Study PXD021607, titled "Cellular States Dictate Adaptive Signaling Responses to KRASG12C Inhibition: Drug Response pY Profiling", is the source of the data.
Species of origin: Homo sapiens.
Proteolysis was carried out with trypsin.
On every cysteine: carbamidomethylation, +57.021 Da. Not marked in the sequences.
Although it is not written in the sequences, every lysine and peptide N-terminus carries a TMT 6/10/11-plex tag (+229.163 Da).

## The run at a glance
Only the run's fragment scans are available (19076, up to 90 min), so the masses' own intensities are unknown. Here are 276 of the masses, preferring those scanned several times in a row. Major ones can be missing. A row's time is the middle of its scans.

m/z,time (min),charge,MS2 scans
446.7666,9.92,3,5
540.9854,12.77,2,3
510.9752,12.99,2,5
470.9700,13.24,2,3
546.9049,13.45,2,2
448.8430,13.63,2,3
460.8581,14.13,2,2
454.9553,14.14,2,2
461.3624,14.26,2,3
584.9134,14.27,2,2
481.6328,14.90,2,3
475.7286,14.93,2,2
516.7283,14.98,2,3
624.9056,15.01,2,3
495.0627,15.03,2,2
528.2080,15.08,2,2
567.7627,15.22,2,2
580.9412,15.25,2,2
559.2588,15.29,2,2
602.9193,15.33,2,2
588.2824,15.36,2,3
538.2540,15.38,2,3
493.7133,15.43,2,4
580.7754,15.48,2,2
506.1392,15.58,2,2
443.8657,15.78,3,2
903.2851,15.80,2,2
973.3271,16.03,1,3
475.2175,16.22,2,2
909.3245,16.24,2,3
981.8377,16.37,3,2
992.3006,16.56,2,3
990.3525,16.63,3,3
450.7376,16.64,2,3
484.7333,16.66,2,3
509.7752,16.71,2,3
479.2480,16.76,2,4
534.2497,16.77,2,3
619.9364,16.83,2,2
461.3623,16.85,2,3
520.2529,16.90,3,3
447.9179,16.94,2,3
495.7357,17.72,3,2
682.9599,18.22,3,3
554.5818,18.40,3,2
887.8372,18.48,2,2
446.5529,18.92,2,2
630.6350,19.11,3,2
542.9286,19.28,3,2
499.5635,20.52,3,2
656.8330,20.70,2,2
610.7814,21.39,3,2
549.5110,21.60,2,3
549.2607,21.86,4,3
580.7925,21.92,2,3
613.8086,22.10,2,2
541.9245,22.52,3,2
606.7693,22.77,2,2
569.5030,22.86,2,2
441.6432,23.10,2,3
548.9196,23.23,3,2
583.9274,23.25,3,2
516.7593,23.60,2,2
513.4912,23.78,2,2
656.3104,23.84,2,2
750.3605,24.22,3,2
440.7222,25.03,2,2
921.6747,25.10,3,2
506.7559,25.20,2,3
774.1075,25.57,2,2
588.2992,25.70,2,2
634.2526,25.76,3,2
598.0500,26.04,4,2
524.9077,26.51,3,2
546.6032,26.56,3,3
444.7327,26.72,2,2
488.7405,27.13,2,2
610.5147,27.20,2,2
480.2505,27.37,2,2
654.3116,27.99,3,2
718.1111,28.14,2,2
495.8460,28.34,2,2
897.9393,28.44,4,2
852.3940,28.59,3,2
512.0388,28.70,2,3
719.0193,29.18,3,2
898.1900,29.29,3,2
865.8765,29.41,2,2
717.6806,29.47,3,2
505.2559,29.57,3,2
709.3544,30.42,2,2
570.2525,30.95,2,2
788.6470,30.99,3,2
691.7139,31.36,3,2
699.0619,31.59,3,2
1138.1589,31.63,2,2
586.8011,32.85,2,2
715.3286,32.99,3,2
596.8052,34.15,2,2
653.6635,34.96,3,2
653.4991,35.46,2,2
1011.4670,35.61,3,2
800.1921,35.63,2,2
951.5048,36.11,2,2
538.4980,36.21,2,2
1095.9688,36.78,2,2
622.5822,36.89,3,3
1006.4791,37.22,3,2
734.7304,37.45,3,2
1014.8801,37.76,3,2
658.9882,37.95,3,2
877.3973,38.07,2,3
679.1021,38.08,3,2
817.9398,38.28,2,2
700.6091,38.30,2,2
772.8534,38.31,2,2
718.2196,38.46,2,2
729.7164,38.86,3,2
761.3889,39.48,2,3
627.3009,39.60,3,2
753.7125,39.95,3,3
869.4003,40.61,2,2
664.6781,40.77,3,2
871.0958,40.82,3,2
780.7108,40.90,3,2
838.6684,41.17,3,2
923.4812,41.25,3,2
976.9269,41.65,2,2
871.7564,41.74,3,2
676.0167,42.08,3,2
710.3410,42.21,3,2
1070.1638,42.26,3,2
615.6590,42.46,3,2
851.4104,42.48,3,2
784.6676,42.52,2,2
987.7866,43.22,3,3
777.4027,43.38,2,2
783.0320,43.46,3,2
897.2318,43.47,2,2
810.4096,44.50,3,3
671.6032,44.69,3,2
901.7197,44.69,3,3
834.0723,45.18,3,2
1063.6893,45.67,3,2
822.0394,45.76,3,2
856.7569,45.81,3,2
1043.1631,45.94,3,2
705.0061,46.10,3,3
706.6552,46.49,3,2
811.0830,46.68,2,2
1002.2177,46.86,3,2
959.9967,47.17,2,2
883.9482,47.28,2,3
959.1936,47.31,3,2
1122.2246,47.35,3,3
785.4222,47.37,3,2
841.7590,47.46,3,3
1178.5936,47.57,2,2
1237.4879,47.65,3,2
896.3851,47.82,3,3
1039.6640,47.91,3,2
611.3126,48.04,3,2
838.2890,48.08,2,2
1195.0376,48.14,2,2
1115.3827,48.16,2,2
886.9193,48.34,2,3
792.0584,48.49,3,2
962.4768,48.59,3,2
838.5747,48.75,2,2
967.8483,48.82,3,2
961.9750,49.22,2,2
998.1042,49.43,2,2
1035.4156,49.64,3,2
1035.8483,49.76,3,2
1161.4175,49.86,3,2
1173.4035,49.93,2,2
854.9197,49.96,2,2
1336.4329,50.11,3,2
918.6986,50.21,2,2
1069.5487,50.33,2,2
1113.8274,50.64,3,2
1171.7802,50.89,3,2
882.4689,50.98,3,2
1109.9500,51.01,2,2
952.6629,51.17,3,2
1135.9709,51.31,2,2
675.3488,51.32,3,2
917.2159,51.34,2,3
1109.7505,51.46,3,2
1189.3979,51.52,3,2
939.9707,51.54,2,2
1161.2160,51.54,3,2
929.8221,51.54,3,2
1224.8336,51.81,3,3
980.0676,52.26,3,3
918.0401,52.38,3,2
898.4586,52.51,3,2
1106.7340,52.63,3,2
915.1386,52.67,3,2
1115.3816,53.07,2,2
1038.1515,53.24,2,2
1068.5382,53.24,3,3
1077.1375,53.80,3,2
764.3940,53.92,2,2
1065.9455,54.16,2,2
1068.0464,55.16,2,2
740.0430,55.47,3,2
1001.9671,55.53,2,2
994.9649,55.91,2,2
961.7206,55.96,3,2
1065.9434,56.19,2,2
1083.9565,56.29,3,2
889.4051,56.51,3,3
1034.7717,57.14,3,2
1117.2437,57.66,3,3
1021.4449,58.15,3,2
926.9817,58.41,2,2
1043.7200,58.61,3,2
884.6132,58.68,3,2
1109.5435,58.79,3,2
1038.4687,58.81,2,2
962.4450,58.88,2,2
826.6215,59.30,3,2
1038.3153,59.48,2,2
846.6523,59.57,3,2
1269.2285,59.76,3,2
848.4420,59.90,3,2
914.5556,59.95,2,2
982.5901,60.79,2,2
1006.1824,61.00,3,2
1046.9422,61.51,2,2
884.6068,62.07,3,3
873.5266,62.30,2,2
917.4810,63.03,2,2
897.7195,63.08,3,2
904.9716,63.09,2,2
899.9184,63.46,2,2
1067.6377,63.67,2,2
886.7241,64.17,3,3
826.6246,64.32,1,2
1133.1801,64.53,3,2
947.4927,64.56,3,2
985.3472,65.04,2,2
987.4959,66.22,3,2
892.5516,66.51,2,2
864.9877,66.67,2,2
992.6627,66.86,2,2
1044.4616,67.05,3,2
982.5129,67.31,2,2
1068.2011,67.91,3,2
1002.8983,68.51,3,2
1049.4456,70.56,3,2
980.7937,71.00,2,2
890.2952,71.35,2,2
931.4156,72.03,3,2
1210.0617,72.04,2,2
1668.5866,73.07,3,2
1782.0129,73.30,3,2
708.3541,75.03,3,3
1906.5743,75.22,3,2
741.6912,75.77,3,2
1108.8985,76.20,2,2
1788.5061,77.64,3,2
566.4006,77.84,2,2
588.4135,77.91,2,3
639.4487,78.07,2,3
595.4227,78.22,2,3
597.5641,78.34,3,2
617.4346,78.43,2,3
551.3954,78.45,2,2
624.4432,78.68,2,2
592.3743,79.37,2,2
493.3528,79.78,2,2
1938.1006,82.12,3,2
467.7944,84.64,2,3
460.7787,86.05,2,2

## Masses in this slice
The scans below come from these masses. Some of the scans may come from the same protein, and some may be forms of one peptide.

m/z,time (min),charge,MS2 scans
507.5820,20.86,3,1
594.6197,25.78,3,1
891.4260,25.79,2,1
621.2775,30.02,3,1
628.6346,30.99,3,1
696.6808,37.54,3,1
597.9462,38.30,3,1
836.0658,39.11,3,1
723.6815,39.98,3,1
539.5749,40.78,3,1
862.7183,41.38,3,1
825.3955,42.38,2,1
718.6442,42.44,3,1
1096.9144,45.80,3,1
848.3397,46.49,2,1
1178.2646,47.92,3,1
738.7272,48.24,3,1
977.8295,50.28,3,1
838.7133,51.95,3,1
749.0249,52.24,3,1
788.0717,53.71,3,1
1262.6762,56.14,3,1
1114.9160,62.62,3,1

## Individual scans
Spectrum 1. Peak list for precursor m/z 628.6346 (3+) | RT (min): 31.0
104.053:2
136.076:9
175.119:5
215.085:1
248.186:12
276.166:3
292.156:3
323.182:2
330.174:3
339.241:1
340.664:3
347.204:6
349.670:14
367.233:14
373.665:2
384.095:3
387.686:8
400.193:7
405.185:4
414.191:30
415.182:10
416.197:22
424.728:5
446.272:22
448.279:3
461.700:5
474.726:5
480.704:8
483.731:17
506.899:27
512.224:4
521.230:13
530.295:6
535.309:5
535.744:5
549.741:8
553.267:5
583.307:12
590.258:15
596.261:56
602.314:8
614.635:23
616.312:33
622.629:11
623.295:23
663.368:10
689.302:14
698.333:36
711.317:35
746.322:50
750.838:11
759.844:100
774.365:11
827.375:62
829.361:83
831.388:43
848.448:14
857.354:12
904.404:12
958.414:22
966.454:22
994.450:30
Peaks accounted for: 175.119 (y1 +R); 904.404 (y7); 448.279 (b2 +FA); 535.309 (b3 +S); 663.368 (b4 +Q); 848.448 (b6 +QG); 622.629 (precursor-NH3(3+)); 104.053 (immonium M); 136.076 (immonium Y)
Candidate: FASQQGMTAY[+79.9663]GTRR selected as M+1 [0.60]; else FASQQGMTAYGT[+79.9663]RR selected as M+1 [0.20]
The fragments leave the site open.

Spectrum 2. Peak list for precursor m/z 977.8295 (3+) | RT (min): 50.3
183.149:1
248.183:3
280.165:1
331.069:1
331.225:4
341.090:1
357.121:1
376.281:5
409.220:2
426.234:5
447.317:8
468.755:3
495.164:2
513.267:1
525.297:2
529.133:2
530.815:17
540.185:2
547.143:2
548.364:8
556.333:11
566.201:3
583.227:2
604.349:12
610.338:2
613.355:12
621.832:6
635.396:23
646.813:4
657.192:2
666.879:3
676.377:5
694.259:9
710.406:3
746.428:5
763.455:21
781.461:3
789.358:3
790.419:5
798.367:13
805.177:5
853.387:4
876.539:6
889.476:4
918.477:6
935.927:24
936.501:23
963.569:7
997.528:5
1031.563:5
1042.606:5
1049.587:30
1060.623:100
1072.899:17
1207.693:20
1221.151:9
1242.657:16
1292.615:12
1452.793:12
Peaks accounted for: 376.281 (y1 +K); 447.317 (y2 +A); 548.364 (y3 +T); 635.396 (y4 +S); 763.455 (y5 +Q); 876.539 (y6 +L); 963.569 (y7 +S); 1060.623 (y8 +P); 530.815 (y8(2+)); 1207.693 (y9 +F); 604.349 (y9(2+)); 556.333 (b3 +TPQ); 613.355 (b4 +G); 710.406 (b5 +P); 936.501 (b7 +PE); 1049.587 (b8 +I); 1292.615 (b9 +Y[+79.9663]); 746.428 (y5-NH3); 1042.606 (y8-H2O); 331.069 (int(Y[+79.9663]S)); 357.121 (int(IY[+79.9663])); 426.234 (int(PSLQ)); 513.267 (int(PSLQS)); 547.143 (int(Y[+79.9663]SDT))
Candidate: TPQGPPEIY[+79.9663]SDTQFPSLQSTAK selected as M+1 [0.99]

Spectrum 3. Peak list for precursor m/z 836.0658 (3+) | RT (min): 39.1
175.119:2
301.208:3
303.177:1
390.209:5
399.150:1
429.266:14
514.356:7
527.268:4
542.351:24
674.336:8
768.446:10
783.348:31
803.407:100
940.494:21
Peaks accounted for: 175.119 (y1 +R); 303.177 (y3 +AG); 390.209 (y4 +S); 527.268 (y5 +H); 674.336 (y6 +F); 783.348 (y12(2+)); 301.208 (b1 +A); 429.266 (b2 +Q); 542.351 (b3 +I); 768.446 (b5 +PE); 940.494 (b7 +GD); 514.356 (a3); 399.150 (int(PEGD))
Candidate: AQIPEGDYLSY[+79.9663]REFHSAGR selected as M+1 [0.50]; else AQIPEGDY[+79.9663]LSYREFHSAGR selected as M+1 [0.40]; else AQIPEGDYLS[+79.9663]YREFHSAGR selected as M+1 [0.10]
The fragments leave the site open.

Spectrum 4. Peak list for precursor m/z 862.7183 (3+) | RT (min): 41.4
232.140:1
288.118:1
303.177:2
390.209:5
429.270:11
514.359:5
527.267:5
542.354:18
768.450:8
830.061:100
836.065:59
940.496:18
Peaks accounted for: 232.140 (y2 +GR); 303.177 (y3 +A); 390.209 (y4 +S); 527.267 (y5 +H); 429.270 (b2 +AQ); 542.354 (b3 +I); 768.450 (b5 +PE); 940.496 (b7 +GD); 514.359 (a3)
Candidate: AQIPEGDY[+79.9663]LSY[+79.9663]REFHSAGR selected as M+1 [0.65]; else AQIPEGDY[+79.9663]LS[+79.9663]YREFHSAGR selected as M+1 [0.15]; else AQIPEGDYLS[+79.9663]Y[+79.9663]REFHSAGR selected as M+1 [0.10]
The fragments leave the site open.

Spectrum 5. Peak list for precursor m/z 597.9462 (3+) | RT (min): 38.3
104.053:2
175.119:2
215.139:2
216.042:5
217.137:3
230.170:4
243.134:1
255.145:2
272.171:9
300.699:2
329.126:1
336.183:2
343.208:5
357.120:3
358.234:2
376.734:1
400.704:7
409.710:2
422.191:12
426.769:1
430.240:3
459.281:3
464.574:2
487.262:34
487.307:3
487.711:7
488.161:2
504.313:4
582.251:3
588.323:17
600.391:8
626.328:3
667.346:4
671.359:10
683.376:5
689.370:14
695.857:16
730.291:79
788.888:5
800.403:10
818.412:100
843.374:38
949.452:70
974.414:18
Peaks accounted for: 175.119 (y1 +R); 272.171 (y2 +P); 343.208 (y3 +A); 430.240 (y4 +S); 487.262 (y5 +G); 730.291 (y6 +Y[+79.9663]); 843.374 (y7 +L); 422.191 (y7(2+)); 974.414 (y8 +M); 487.711 (y8(2+)); 588.323 (b3 +QTE); 689.370 (b4 +T); 818.412 (b5 +E); 949.452 (b6 +M); 255.145 (y2-NH3); 671.359 (b4-H2O); 800.403 (b5-H2O); 329.126 (int(LY[+79.9663]-CO)); 357.120 (int(LY[+79.9663])); 488.161 (int(MLY[+79.9663])); 104.053 (immonium M); 216.042 (immonium Y(ph)); 230.170 (whole tag)
Candidate: QTETEMLY[+79.9663]GSAPR [0.99]

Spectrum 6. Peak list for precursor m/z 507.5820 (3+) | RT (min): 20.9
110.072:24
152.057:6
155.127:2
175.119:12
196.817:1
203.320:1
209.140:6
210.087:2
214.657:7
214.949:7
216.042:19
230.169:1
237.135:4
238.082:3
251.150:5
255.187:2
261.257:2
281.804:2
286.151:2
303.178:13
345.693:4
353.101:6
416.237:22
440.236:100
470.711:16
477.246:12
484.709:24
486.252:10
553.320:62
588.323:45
Peaks accounted for: 175.119 (y1 +R); 303.178 (y2 +Q); 440.236 (y3 +H); 553.320 (y4 +L); 345.693 (y5(2+) +H); 416.237 (b2 +AN[+0.9840]); 484.709 (b6(2+)); 286.151 (y2-NH3); 251.150 (int(HL)); 110.072 (immonium H); 230.169 (whole tag)
Candidate: AN[+0.9840]T[+79.9663]AYHLHQR [0.30]

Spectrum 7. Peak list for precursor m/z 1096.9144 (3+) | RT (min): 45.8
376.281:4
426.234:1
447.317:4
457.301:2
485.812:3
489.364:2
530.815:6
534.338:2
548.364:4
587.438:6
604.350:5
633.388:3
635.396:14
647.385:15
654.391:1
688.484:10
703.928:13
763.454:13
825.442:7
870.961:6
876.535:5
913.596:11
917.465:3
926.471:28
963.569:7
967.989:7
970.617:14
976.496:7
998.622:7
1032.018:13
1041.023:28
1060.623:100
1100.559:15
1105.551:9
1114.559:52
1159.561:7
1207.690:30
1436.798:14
Peaks accounted for: 376.281 (y1 +K); 447.317 (y2 +A); 548.364 (y3 +T); 635.396 (y4 +S); 763.454 (y5 +Q); 876.535 (y6 +L); 963.569 (y7 +S); 1060.623 (y8 +P); 530.815 (y8(2+)); 1207.690 (y9 +F); 604.350 (y9(2+)); 1436.798 (y11 +TQ); 1159.561 (y18(2+)); 587.438 (b1 +K); 688.484 (b2 +T); 913.596 (b4 +PQ); 457.301 (b4(2+)); 970.617 (b5 +G); 485.812 (b5(2+)); 534.338 (b6(2+) +P); 647.385 (b8(2+) +PE); 703.928 (b9(2+) +I); 825.442 (b10(2+) +Y[+79.9663]); 926.471 (b12(2+) +SD); 1041.023 (b14(2+) +TQ); 1114.559 (b15(2+) +F); 917.465 (b12-H2O(2+)); 967.989 (b13-H2O(2+)); 1032.018 (b14-H2O(2+)); 1105.551 (b15-H2O(2+)); 426.234 (int(PSLQ))
Candidate: KTPQGPPEIY[+79.9663]SDTQFPSLQSTAK selected as M+1 [0.99]

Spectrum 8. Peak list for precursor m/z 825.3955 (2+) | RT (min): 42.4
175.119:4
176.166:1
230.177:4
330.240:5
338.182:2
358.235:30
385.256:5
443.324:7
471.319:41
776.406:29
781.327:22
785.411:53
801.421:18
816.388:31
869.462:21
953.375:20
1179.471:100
Peaks accounted for: 175.119 (y1 +R); 338.182 (y2 +Y); 781.327 (y5 +Y[+79.9663]LS); 953.375 (y7 +GD); 1179.471 (y9 +PE); 869.462 (b6); 776.406 (precursor-H3PO4(2+)); 816.388 (precursor-H2O(2+))
Candidate: QIPEGDY[+79.9663]LSYR [0.75]; else QIPEGDYLSY[+79.9663]R [0.20]
The fragments leave the site open.

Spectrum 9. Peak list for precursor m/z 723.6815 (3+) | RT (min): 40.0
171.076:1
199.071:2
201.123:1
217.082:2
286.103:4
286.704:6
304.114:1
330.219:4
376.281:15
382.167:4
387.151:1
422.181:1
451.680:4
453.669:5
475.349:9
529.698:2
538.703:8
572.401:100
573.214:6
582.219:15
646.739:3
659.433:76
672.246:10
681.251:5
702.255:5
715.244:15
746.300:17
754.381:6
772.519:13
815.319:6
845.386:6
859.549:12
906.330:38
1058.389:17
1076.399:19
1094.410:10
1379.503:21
Peaks accounted for: 376.281 (y1 +K); 475.349 (y2 +V); 572.401 (y3 +P); 286.704 (y3(2+)); 659.433 (y4 +S); 330.219 (y4(2+)); 772.519 (y5 +L); 859.549 (y6 +S); 746.300 (b4); 906.330 (b5 +C); 1094.410 (b7 +ST); 1076.399 (b7-H2O); 1379.503 (b10-H2O); 199.071 (int(SE-H2O)); 201.123 (int(SL)); 217.082 (int(SE)); 286.103 (int(SES-H2O)); 304.114 (int(SES))
Candidate: DY[+79.9663]TGCSTSESLSPVK [0.99]

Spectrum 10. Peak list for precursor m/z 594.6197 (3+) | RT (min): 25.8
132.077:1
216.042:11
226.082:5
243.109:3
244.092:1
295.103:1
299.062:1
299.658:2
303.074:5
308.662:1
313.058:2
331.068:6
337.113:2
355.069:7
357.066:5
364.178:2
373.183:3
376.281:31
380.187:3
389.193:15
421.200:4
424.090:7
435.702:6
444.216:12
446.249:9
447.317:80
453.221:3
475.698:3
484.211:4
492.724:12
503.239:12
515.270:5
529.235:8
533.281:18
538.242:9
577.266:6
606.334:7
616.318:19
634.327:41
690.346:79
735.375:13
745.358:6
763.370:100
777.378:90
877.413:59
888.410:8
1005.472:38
Peaks accounted for: 376.281 (y1 +K); 447.317 (y2 +A); 690.346 (y3 +Y[+79.9663]); 777.378 (y4 +S); 389.193 (y4(2+)); 453.221 (y5(2+) +Q); 446.249 (b2 +SE); 533.281 (b3 +S); 634.327 (b4 +T); 763.370 (b5 +E); 877.413 (b6 +N); 1005.472 (b7 +Q); 380.187 (y4-H2O(2+)); 888.410 (y5-NH3); 444.216 (y5-H2O(2+)); 515.270 (b3-H2O); 616.318 (b4-H2O); 745.358 (b5-H2O); 606.334 (a4); 735.375 (a5); 226.082 (int(EN-H2O)); 243.109 (int(NQ)); 244.092 (int(EN)); 303.074 (int(SY[+79.9663]-CO)); 313.058 (int(SY[+79.9663]-H2O)); 331.068 (int(SY[+79.9663])); 216.042 (immonium Y(ph))
Candidate: SESTENQSY[+79.9663]AK [0.99]

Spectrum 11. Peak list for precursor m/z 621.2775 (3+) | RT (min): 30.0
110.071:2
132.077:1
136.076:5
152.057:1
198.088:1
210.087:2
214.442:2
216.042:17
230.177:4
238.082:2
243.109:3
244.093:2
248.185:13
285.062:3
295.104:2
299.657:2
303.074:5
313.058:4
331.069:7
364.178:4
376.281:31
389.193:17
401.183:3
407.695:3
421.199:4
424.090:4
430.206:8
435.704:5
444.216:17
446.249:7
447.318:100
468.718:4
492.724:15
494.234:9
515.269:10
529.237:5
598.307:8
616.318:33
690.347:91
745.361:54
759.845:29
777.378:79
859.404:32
Against scan 10, this peptide measures about 79.97 Da heavier. The peaks in common include scan 10's b2, y1, y2, y3, y4 and y4(2+).
Peaks accounted for: 376.281 (y1 +K); 447.318 (y2 +A); 690.347 (y3 +Y[+79.9663]); 777.378 (y4 +S); 389.193 (y4(2+)); 446.249 (b2 +SE); 444.216 (y5-H2O(2+)); 515.269 (b3-H3PO4); 616.318 (b4-H3PO4); 745.361 (b5-H3PO4); 859.404 (b6-H3PO4); 243.109 (int(NQ)); 244.093 (int(EN)); 303.074 (int(SY[+79.9663]-CO)); 313.058 (int(SY[+79.9663]-H2O)); 331.069 (int(SY[+79.9663])); 136.076 (immonium Y); 216.042 (immonium Y(ph))
Candidate: SES[+79.9663]TENQSY[+79.9663]AK [0.55]; else SEST[+79.9663]ENQSY[+79.9663]AK [0.30]
The fragments leave the site open.

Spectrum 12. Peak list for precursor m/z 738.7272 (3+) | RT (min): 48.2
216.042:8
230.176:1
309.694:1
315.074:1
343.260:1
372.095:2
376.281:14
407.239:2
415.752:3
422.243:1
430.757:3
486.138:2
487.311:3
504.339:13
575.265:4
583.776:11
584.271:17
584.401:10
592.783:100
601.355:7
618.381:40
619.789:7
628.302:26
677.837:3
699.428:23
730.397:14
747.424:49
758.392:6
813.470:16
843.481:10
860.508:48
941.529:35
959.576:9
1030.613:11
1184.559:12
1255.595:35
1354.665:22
Peaks accounted for: 376.281 (y1 +K); 504.339 (y2 +Q); 618.381 (y3 +N); 309.694 (y3(2+)); 747.424 (y4 +E); 860.508 (y5 +L); 430.757 (y5(2+)); 959.576 (y6 +V); 1030.613 (y7 +A); 584.401 (b3 +LQL); 699.428 (b4 +D); 813.470 (b5 +N); 941.529 (b6 +Q); 1184.559 (b7 +Y[+79.9663]); 1255.595 (b8 +A); 1354.665 (b9 +V); 487.311 (y2-NH3); 601.355 (y3-NH3); 730.397 (y4-NH3); 843.481 (y5-NH3); 422.243 (y5-NH3(2+)); 315.074 (int(Y[+79.9663]A)); 372.095 (int(QY[+79.9663])); 486.138 (int(NQY[+79.9663])); 216.042 (immonium Y(ph))
Candidate: LQLDNQY[+79.9663]AVLENQK [0.99]

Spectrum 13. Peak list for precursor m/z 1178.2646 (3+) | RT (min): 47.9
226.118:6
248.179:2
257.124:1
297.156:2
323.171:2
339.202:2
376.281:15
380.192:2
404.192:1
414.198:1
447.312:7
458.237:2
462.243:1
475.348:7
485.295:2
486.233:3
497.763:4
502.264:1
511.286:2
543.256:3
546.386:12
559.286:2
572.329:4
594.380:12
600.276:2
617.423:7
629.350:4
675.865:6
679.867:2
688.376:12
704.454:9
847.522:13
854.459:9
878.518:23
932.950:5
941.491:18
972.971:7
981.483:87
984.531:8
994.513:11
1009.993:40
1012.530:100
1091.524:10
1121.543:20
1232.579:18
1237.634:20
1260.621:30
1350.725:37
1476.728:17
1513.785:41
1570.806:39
Peaks accounted for: 376.281 (y1 +K); 475.348 (y2 +V); 546.386 (y3 +A); 617.423 (y4 +A); 704.454 (y5 +S); 878.518 (y7 +SS); 1121.543 (y8 +Y[+79.9663]); 1476.728 (y11 +NIQ); 932.950 (y14(2+) +PQY); 981.483 (y15(2+) +P); 1009.993 (y16(2+) +G); 1091.524 (y17(2+) +Y); 1260.621 (y20(2+) +PQI); 485.295 (b3 +GPT); 572.329 (b4 +S); 629.350 (b5 +G); 854.459 (b7 +PQ); 941.491 (b8 +S); 1012.530 (b9 +A); 1237.634 (b11 +PQ); 1350.725 (b12 +I); 1513.785 (b13 +Y); 1570.806 (b14 +G); 1232.579 (y9-NH3); 972.971 (y15-NH3(2+)); 994.513 (b9-H2O); 984.531 (a9); 226.118 (int(PQ)); 297.156 (int(APQ)); 323.171 (int(PPQ)); 339.202 (int(PQI)); 380.192 (int(GPPQ)); 486.233 (int(PPQY)); 502.264 (int(PQIY)); 559.286 (int(PQIYG)); 600.276 (int(PPQYN))
Candidate: GPTSGPQSAPQIYGPPQYNIQY[+79.9663]SSSAAVK selected as M+1 [0.99]

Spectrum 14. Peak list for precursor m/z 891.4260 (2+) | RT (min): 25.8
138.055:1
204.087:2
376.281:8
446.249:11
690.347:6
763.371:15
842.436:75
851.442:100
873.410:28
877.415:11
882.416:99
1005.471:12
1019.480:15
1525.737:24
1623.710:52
The same neutral mass as scan 10, in a different charge state and at about the same time. Shared peaks include that scan's b2, b5, b6, b7, y1 and y3.
Peaks accounted for: 376.281 (y1 +K); 690.347 (y3 +Y[+79.9663]A); 1019.480 (y6 +NQS); 446.249 (b2 +SE); 763.371 (b5 +STE); 877.415 (b6 +N); 1005.471 (b7 +Q); 842.436 (precursor-H3PO4(2+)); 882.416 (precursor-H2O(2+))
Candidate: SESTENQSY[+79.9663]AK [0.99]

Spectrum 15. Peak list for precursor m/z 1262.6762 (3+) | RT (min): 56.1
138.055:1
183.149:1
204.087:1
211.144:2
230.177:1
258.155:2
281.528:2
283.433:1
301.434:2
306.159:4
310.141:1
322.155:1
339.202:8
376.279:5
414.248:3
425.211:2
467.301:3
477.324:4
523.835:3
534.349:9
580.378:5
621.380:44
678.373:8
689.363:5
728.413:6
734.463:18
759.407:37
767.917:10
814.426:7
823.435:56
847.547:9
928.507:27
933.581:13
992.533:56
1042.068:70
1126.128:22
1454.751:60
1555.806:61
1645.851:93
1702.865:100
Peaks accounted for: 376.279 (y1 +K); 477.324 (y2 +T); 534.349 (y3 +G); 621.380 (y4 +S); 734.463 (y5 +I); 847.547 (y6 +L); 1454.751 (y13); 1555.806 (y14 +T); 1702.865 (y15 +F); 933.581 (b5); 523.835 (b6(2+) +L); 580.378 (b7(2+) +L); 759.407 (b9(2+) +Y[+79.9663]D); 1645.851 (b10 +Q); 823.435 (b10(2+)); 928.507 (b12(2+) +PL); 992.533 (b13(2+) +Q); 1042.068 (b14(2+) +V); 814.426 (b10-H2O(2+)); 183.149 (int(PL-CO)); 211.144 (int(PL)); 339.202 (int(QPL))
Candidate: SKSATLLY[+79.9663]DQPLQVFTGSSSSSDLISGTK selected as M+1 [0.98]

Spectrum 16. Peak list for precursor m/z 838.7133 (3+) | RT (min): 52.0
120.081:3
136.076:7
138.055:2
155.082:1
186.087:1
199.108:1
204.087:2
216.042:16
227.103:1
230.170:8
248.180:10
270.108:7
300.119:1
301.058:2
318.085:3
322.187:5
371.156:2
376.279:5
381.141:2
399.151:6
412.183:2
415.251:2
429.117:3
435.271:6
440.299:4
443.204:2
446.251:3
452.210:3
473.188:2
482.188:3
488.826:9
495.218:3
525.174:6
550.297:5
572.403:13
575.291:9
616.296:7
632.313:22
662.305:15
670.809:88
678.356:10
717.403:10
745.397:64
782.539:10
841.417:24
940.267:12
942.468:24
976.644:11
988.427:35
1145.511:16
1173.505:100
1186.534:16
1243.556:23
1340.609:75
Peaks accounted for: 322.187 (y2 +FR); 435.271 (y3 +I); 550.297 (y4 +D); 678.356 (y5 +Q); 841.417 (y6 +Y); 942.468 (y7 +T); 1186.534 (y9 +DE); 1243.556 (y10 +G); 1340.609 (y11 +P); 670.809 (y11(2+)); 446.251 (b2 +ES); 575.291 (b3 +E); 632.313 (b4 +G); 745.397 (b5 +L); 988.427 (b6 +Y[+79.9663]); 1173.505 (b8 +GQ); 662.305 (y11-NH3(2+)); 717.403 (a5); 1145.511 (a8); 155.082 (int(PG)); 186.087 (int(GQ)); 270.108 (int(PGD)); 301.058 (int(Y[+79.9663]G)); 399.151 (int(PGDE)); 429.117 (int(Y[+79.9663]GQ)); 120.081 (immonium F); 136.076 (immonium Y); 216.042 (immonium Y(ph)); 230.170 (whole tag)
Candidate: ESEGLY[+79.9663]GQPGDETYQDIFR selected as M+1 [0.99]

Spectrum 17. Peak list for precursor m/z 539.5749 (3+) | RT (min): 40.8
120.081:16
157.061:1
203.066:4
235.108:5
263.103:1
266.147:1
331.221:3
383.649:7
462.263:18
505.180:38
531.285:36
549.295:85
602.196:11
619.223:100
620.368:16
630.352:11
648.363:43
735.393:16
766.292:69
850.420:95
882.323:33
Peaks accounted for: 505.180 (y3 +Y[+79.9663]SR); 619.223 (y4 +N); 766.292 (y5 +F); 383.649 (y5(2+)); 331.221 (b1 +T); 462.263 (b2 +M); 549.295 (b3 +S); 648.363 (b4 +V); 735.393 (b5 +S); 850.420 (b6 +D); 602.196 (y4-NH3); 531.285 (b3-H2O); 630.352 (b4-H2O); 620.368 (a4); 203.066 (int(SD)); 235.108 (int(DF-CO)); 263.103 (int(DF)); 120.081 (immonium F)
Candidate: TMSVSDFNY[+79.9663]SR selected as M+1 [0.98]

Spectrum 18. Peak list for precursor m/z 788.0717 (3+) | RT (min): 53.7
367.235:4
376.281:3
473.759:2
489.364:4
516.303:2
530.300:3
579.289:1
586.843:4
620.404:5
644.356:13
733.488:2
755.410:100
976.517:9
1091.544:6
Peaks accounted for: 376.281 (y1 +K); 489.364 (y2 +L); 620.404 (y3 +M); 733.488 (y4 +L); 976.517 (y5 +Y[+79.9663]); 1091.544 (y6 +D); 367.235 (b1 +H); 579.289 (b7(2+)); 473.759 (b6-H3PO4(2+)); 530.300 (b7-H3PO4(2+)); 586.843 (b8-H3PO4(2+)); 644.356 (b9-H3PO4(2+))
Candidate: HPS[+79.9663]REQLIDY[+79.9663]LMLK selected as M+1 [0.99]

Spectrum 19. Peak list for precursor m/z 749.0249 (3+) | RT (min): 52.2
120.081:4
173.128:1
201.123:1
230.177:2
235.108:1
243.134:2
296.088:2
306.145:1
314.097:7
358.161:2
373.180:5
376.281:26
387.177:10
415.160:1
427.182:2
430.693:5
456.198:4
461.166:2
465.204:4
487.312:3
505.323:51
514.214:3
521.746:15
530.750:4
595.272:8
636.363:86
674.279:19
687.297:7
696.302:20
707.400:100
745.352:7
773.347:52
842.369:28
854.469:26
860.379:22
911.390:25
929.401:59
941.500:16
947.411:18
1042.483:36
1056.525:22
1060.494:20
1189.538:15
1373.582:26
Peaks accounted for: 376.281 (y1 +K); 505.323 (y2 +E); 636.363 (y3 +M); 707.400 (y4 +A); 854.469 (y5 +F); 941.500 (y6 +S); 1056.525 (y7 +D); 674.279 (b3 +Y[+79.9663]SN); 773.347 (b4 +V); 860.379 (b5 +S); 947.411 (b6 +S); 1060.494 (b7 +I); 1189.538 (b8 +E); 487.312 (y2-H2O); 842.369 (b5-H2O); 929.401 (b6-H2O); 1042.483 (b7-H2O); 1373.582 (b10-H2O); 745.352 (a4); 173.128 (int(SI-CO)); 201.123 (int(SI)); 235.108 (int(SF)); 243.134 (int(IE)); 306.145 (int(SFA)); 358.161 (int(IED)); 120.081 (immonium F)
Candidate: Y[+79.9663]SNVSSIEDSFAMEK [0.99]

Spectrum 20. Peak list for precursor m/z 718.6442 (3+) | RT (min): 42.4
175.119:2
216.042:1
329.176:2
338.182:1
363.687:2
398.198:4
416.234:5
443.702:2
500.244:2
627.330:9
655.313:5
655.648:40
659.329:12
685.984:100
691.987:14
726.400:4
Peaks accounted for: 175.119 (y1 +R); 338.182 (y2 +Y); 329.176 (y4(2+) +RY); 416.234 (b2 +GE); 627.330 (b4 +PN); 726.400 (b5 +V); 363.687 (y5-H3PO4(2+)); 443.702 (y6-H3PO4(2+)); 500.244 (y7-H3PO4(2+)); 216.042 (immonium Y(ph))
Candidate: GEPNVSY[+79.9663]ICS[+79.9663]RYYR selected as M+1 [0.65]; else GEPNVS[+79.9663]YICS[+79.9663]RYYR selected as M+1 [0.20]
The fragments leave the site open.

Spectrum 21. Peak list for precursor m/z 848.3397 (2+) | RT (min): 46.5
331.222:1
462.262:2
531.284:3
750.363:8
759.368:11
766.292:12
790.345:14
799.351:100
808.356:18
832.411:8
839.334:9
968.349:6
Peaks accounted for: 766.292 (y5); 968.349 (y7 +SD); 331.222 (b1 +T); 462.262 (b2 +M); 531.284 (b3-H3PO4); 832.411 (b6-H3PO4); 799.351 (precursor-H3PO4(2+)); 839.334 (precursor-H2O(2+))
Candidate: TMS[+79.9663]VSDFNY[+79.9663]SR [0.70]; else T[+79.9663]MSVSDFNY[+79.9663]SR [0.20]
The fragments leave the site open.

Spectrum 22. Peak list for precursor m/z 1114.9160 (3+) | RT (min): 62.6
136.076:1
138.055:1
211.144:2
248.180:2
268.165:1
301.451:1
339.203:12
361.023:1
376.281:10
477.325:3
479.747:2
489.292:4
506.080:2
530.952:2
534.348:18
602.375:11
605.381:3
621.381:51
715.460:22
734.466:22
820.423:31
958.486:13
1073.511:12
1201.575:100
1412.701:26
Peaks accounted for: 376.281 (y1 +K); 477.325 (y2 +T); 534.348 (y3 +G); 621.381 (y4 +S); 734.466 (y5 +I); 489.292 (b3 +SAT); 602.375 (b4 +L); 715.460 (b5 +L); 958.486 (b6 +Y[+79.9663]); 1073.511 (b7 +D); 1201.575 (b8 +Q); 211.144 (int(PL)); 339.203 (int(QPL)); 136.076 (immonium Y)
Candidate: SATLLY[+79.9663]DQPLQVFTGSSSSSDLISGTK selected as M+2 [0.85]

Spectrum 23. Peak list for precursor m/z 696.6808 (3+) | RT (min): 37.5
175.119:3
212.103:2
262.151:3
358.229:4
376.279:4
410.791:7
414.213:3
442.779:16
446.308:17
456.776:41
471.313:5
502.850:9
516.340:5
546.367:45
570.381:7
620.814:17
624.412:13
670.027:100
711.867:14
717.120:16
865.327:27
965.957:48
Peaks accounted for: 175.119 (y1 +R); 262.151 (y2 +S); 865.327 (y6); 358.229 (b1 +Q); 471.313 (b2 +L); 570.381 (b3 +V); 456.776 (b6(2+) +RGE)
Candidate: QLVRGEPNVSY[+79.9663]ICSR selected as M+1 [0.85]

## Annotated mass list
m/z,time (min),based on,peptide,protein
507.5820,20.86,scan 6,AN[+0.9840]T[+79.9663]AYHLHQR (only a guess),"ERBIN, if the peptide is right"
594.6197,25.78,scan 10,SESTENQSY[+79.9663]AK,ERBIN
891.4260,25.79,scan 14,SESTENQSY[+79.9663]AK,ERBIN
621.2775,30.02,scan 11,SES[+79.9663]TENQSY[+79.9663]AK (site uncertain),ERBIN
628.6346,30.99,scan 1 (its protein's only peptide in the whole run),FASQQGMTAY[+79.9663]GTRR selected as M+1 (uncertain),"CNN1, if the peptide is right (rests on one peptide)"
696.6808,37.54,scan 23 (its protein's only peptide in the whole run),QLVRGEPNVSY[+79.9663]ICSR selected as M+1,GSK3B (or a close relative) (rests on one peptide)
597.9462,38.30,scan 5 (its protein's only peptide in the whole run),QTETEMLY[+79.9663]GSAPR,PRC1 (rests on one peptide)
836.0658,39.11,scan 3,AQIPEGDYLSY[+79.9663]REFHSAGR selected as M+1 (site uncertain),ERBIN
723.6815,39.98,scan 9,DY[+79.9663]TGCSTSESLSPVK,MPZL1
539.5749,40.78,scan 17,TMSVSDFNY[+79.9663]SR selected as M+1,ERBIN
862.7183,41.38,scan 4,AQIPEGDY[+79.9663]LSY[+79.9663]REFHSAGR selected as M+1 (site uncertain),ERBIN
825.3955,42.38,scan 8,QIPEGDY[+79.9663]LSYR (site uncertain),ERBIN
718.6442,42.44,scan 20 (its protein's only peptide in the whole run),GEPNVSY[+79.9663]ICS[+79.9663]RYYR selected as M+1 (site uncertain),GSK3B (or a close relative) (rests on one peptide)
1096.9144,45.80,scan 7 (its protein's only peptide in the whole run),KTPQGPPEIY[+79.9663]SDTQFPSLQSTAK selected as M+1,CDV3 (rests on one peptide)
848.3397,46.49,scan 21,TMS[+79.9663]VSDFNY[+79.9663]SR (site uncertain),ERBIN
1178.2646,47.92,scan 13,GPTSGPQSAPQIYGPPQYNIQY[+79.9663]SSSAAVK selected as M+1,ERBIN
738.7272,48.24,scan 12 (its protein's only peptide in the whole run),LQLDNQY[+79.9663]AVLENQK,CDV3 (rests on one peptide)
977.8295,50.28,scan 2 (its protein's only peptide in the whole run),TPQGPPEIY[+79.9663]SDTQFPSLQSTAK selected as M+1,CDV3 (rests on one peptide)
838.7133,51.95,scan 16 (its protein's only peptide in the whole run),ESEGLY[+79.9663]GQPGDETYQDIFR selected as M+1,ACAP2 (rests on one peptide)
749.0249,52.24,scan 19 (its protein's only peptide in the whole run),Y[+79.9663]SNVSSIEDSFAMEK,ZNF185 (rests on one peptide)
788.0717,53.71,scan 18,HPS[+79.9663]REQLIDY[+79.9663]LMLK selected as M+1,ERBIN
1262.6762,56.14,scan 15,SKSATLLY[+79.9663]DQPLQVFTGSSSSSDLISGTK selected as M+1,ERBIN
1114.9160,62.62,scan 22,SATLLY[+79.9663]DQPLQVFTGSSSSSDLISGTK selected as M+2,ERBIN

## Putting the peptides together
- Scans 2, 7 and 12: 3 peptides of Protein CDV3 homolog (CDV3, Q9UKY7). These scans cover residues 181-203 and 238-251 of its 258 residues.
- Scans 3, 4, 8, 10, 11, 13, 14, 15, 17, 18, 21 and 22: 8 peptides of Erbin (ERBIN, Q96RT1). These scans cover residues 913-941, 960-988, 1013-1023, 1097-1115, 1156-1166 and 1284-1297 of its 1412 residues. Scan 6 may belong here too.
- Scans 20 and 23: 2 peptides of Glycogen synthase kinase-3 beta (GSK3B, P49841). These scans cover residues 206-223 of its 420 residues. Each could also come from a close relative.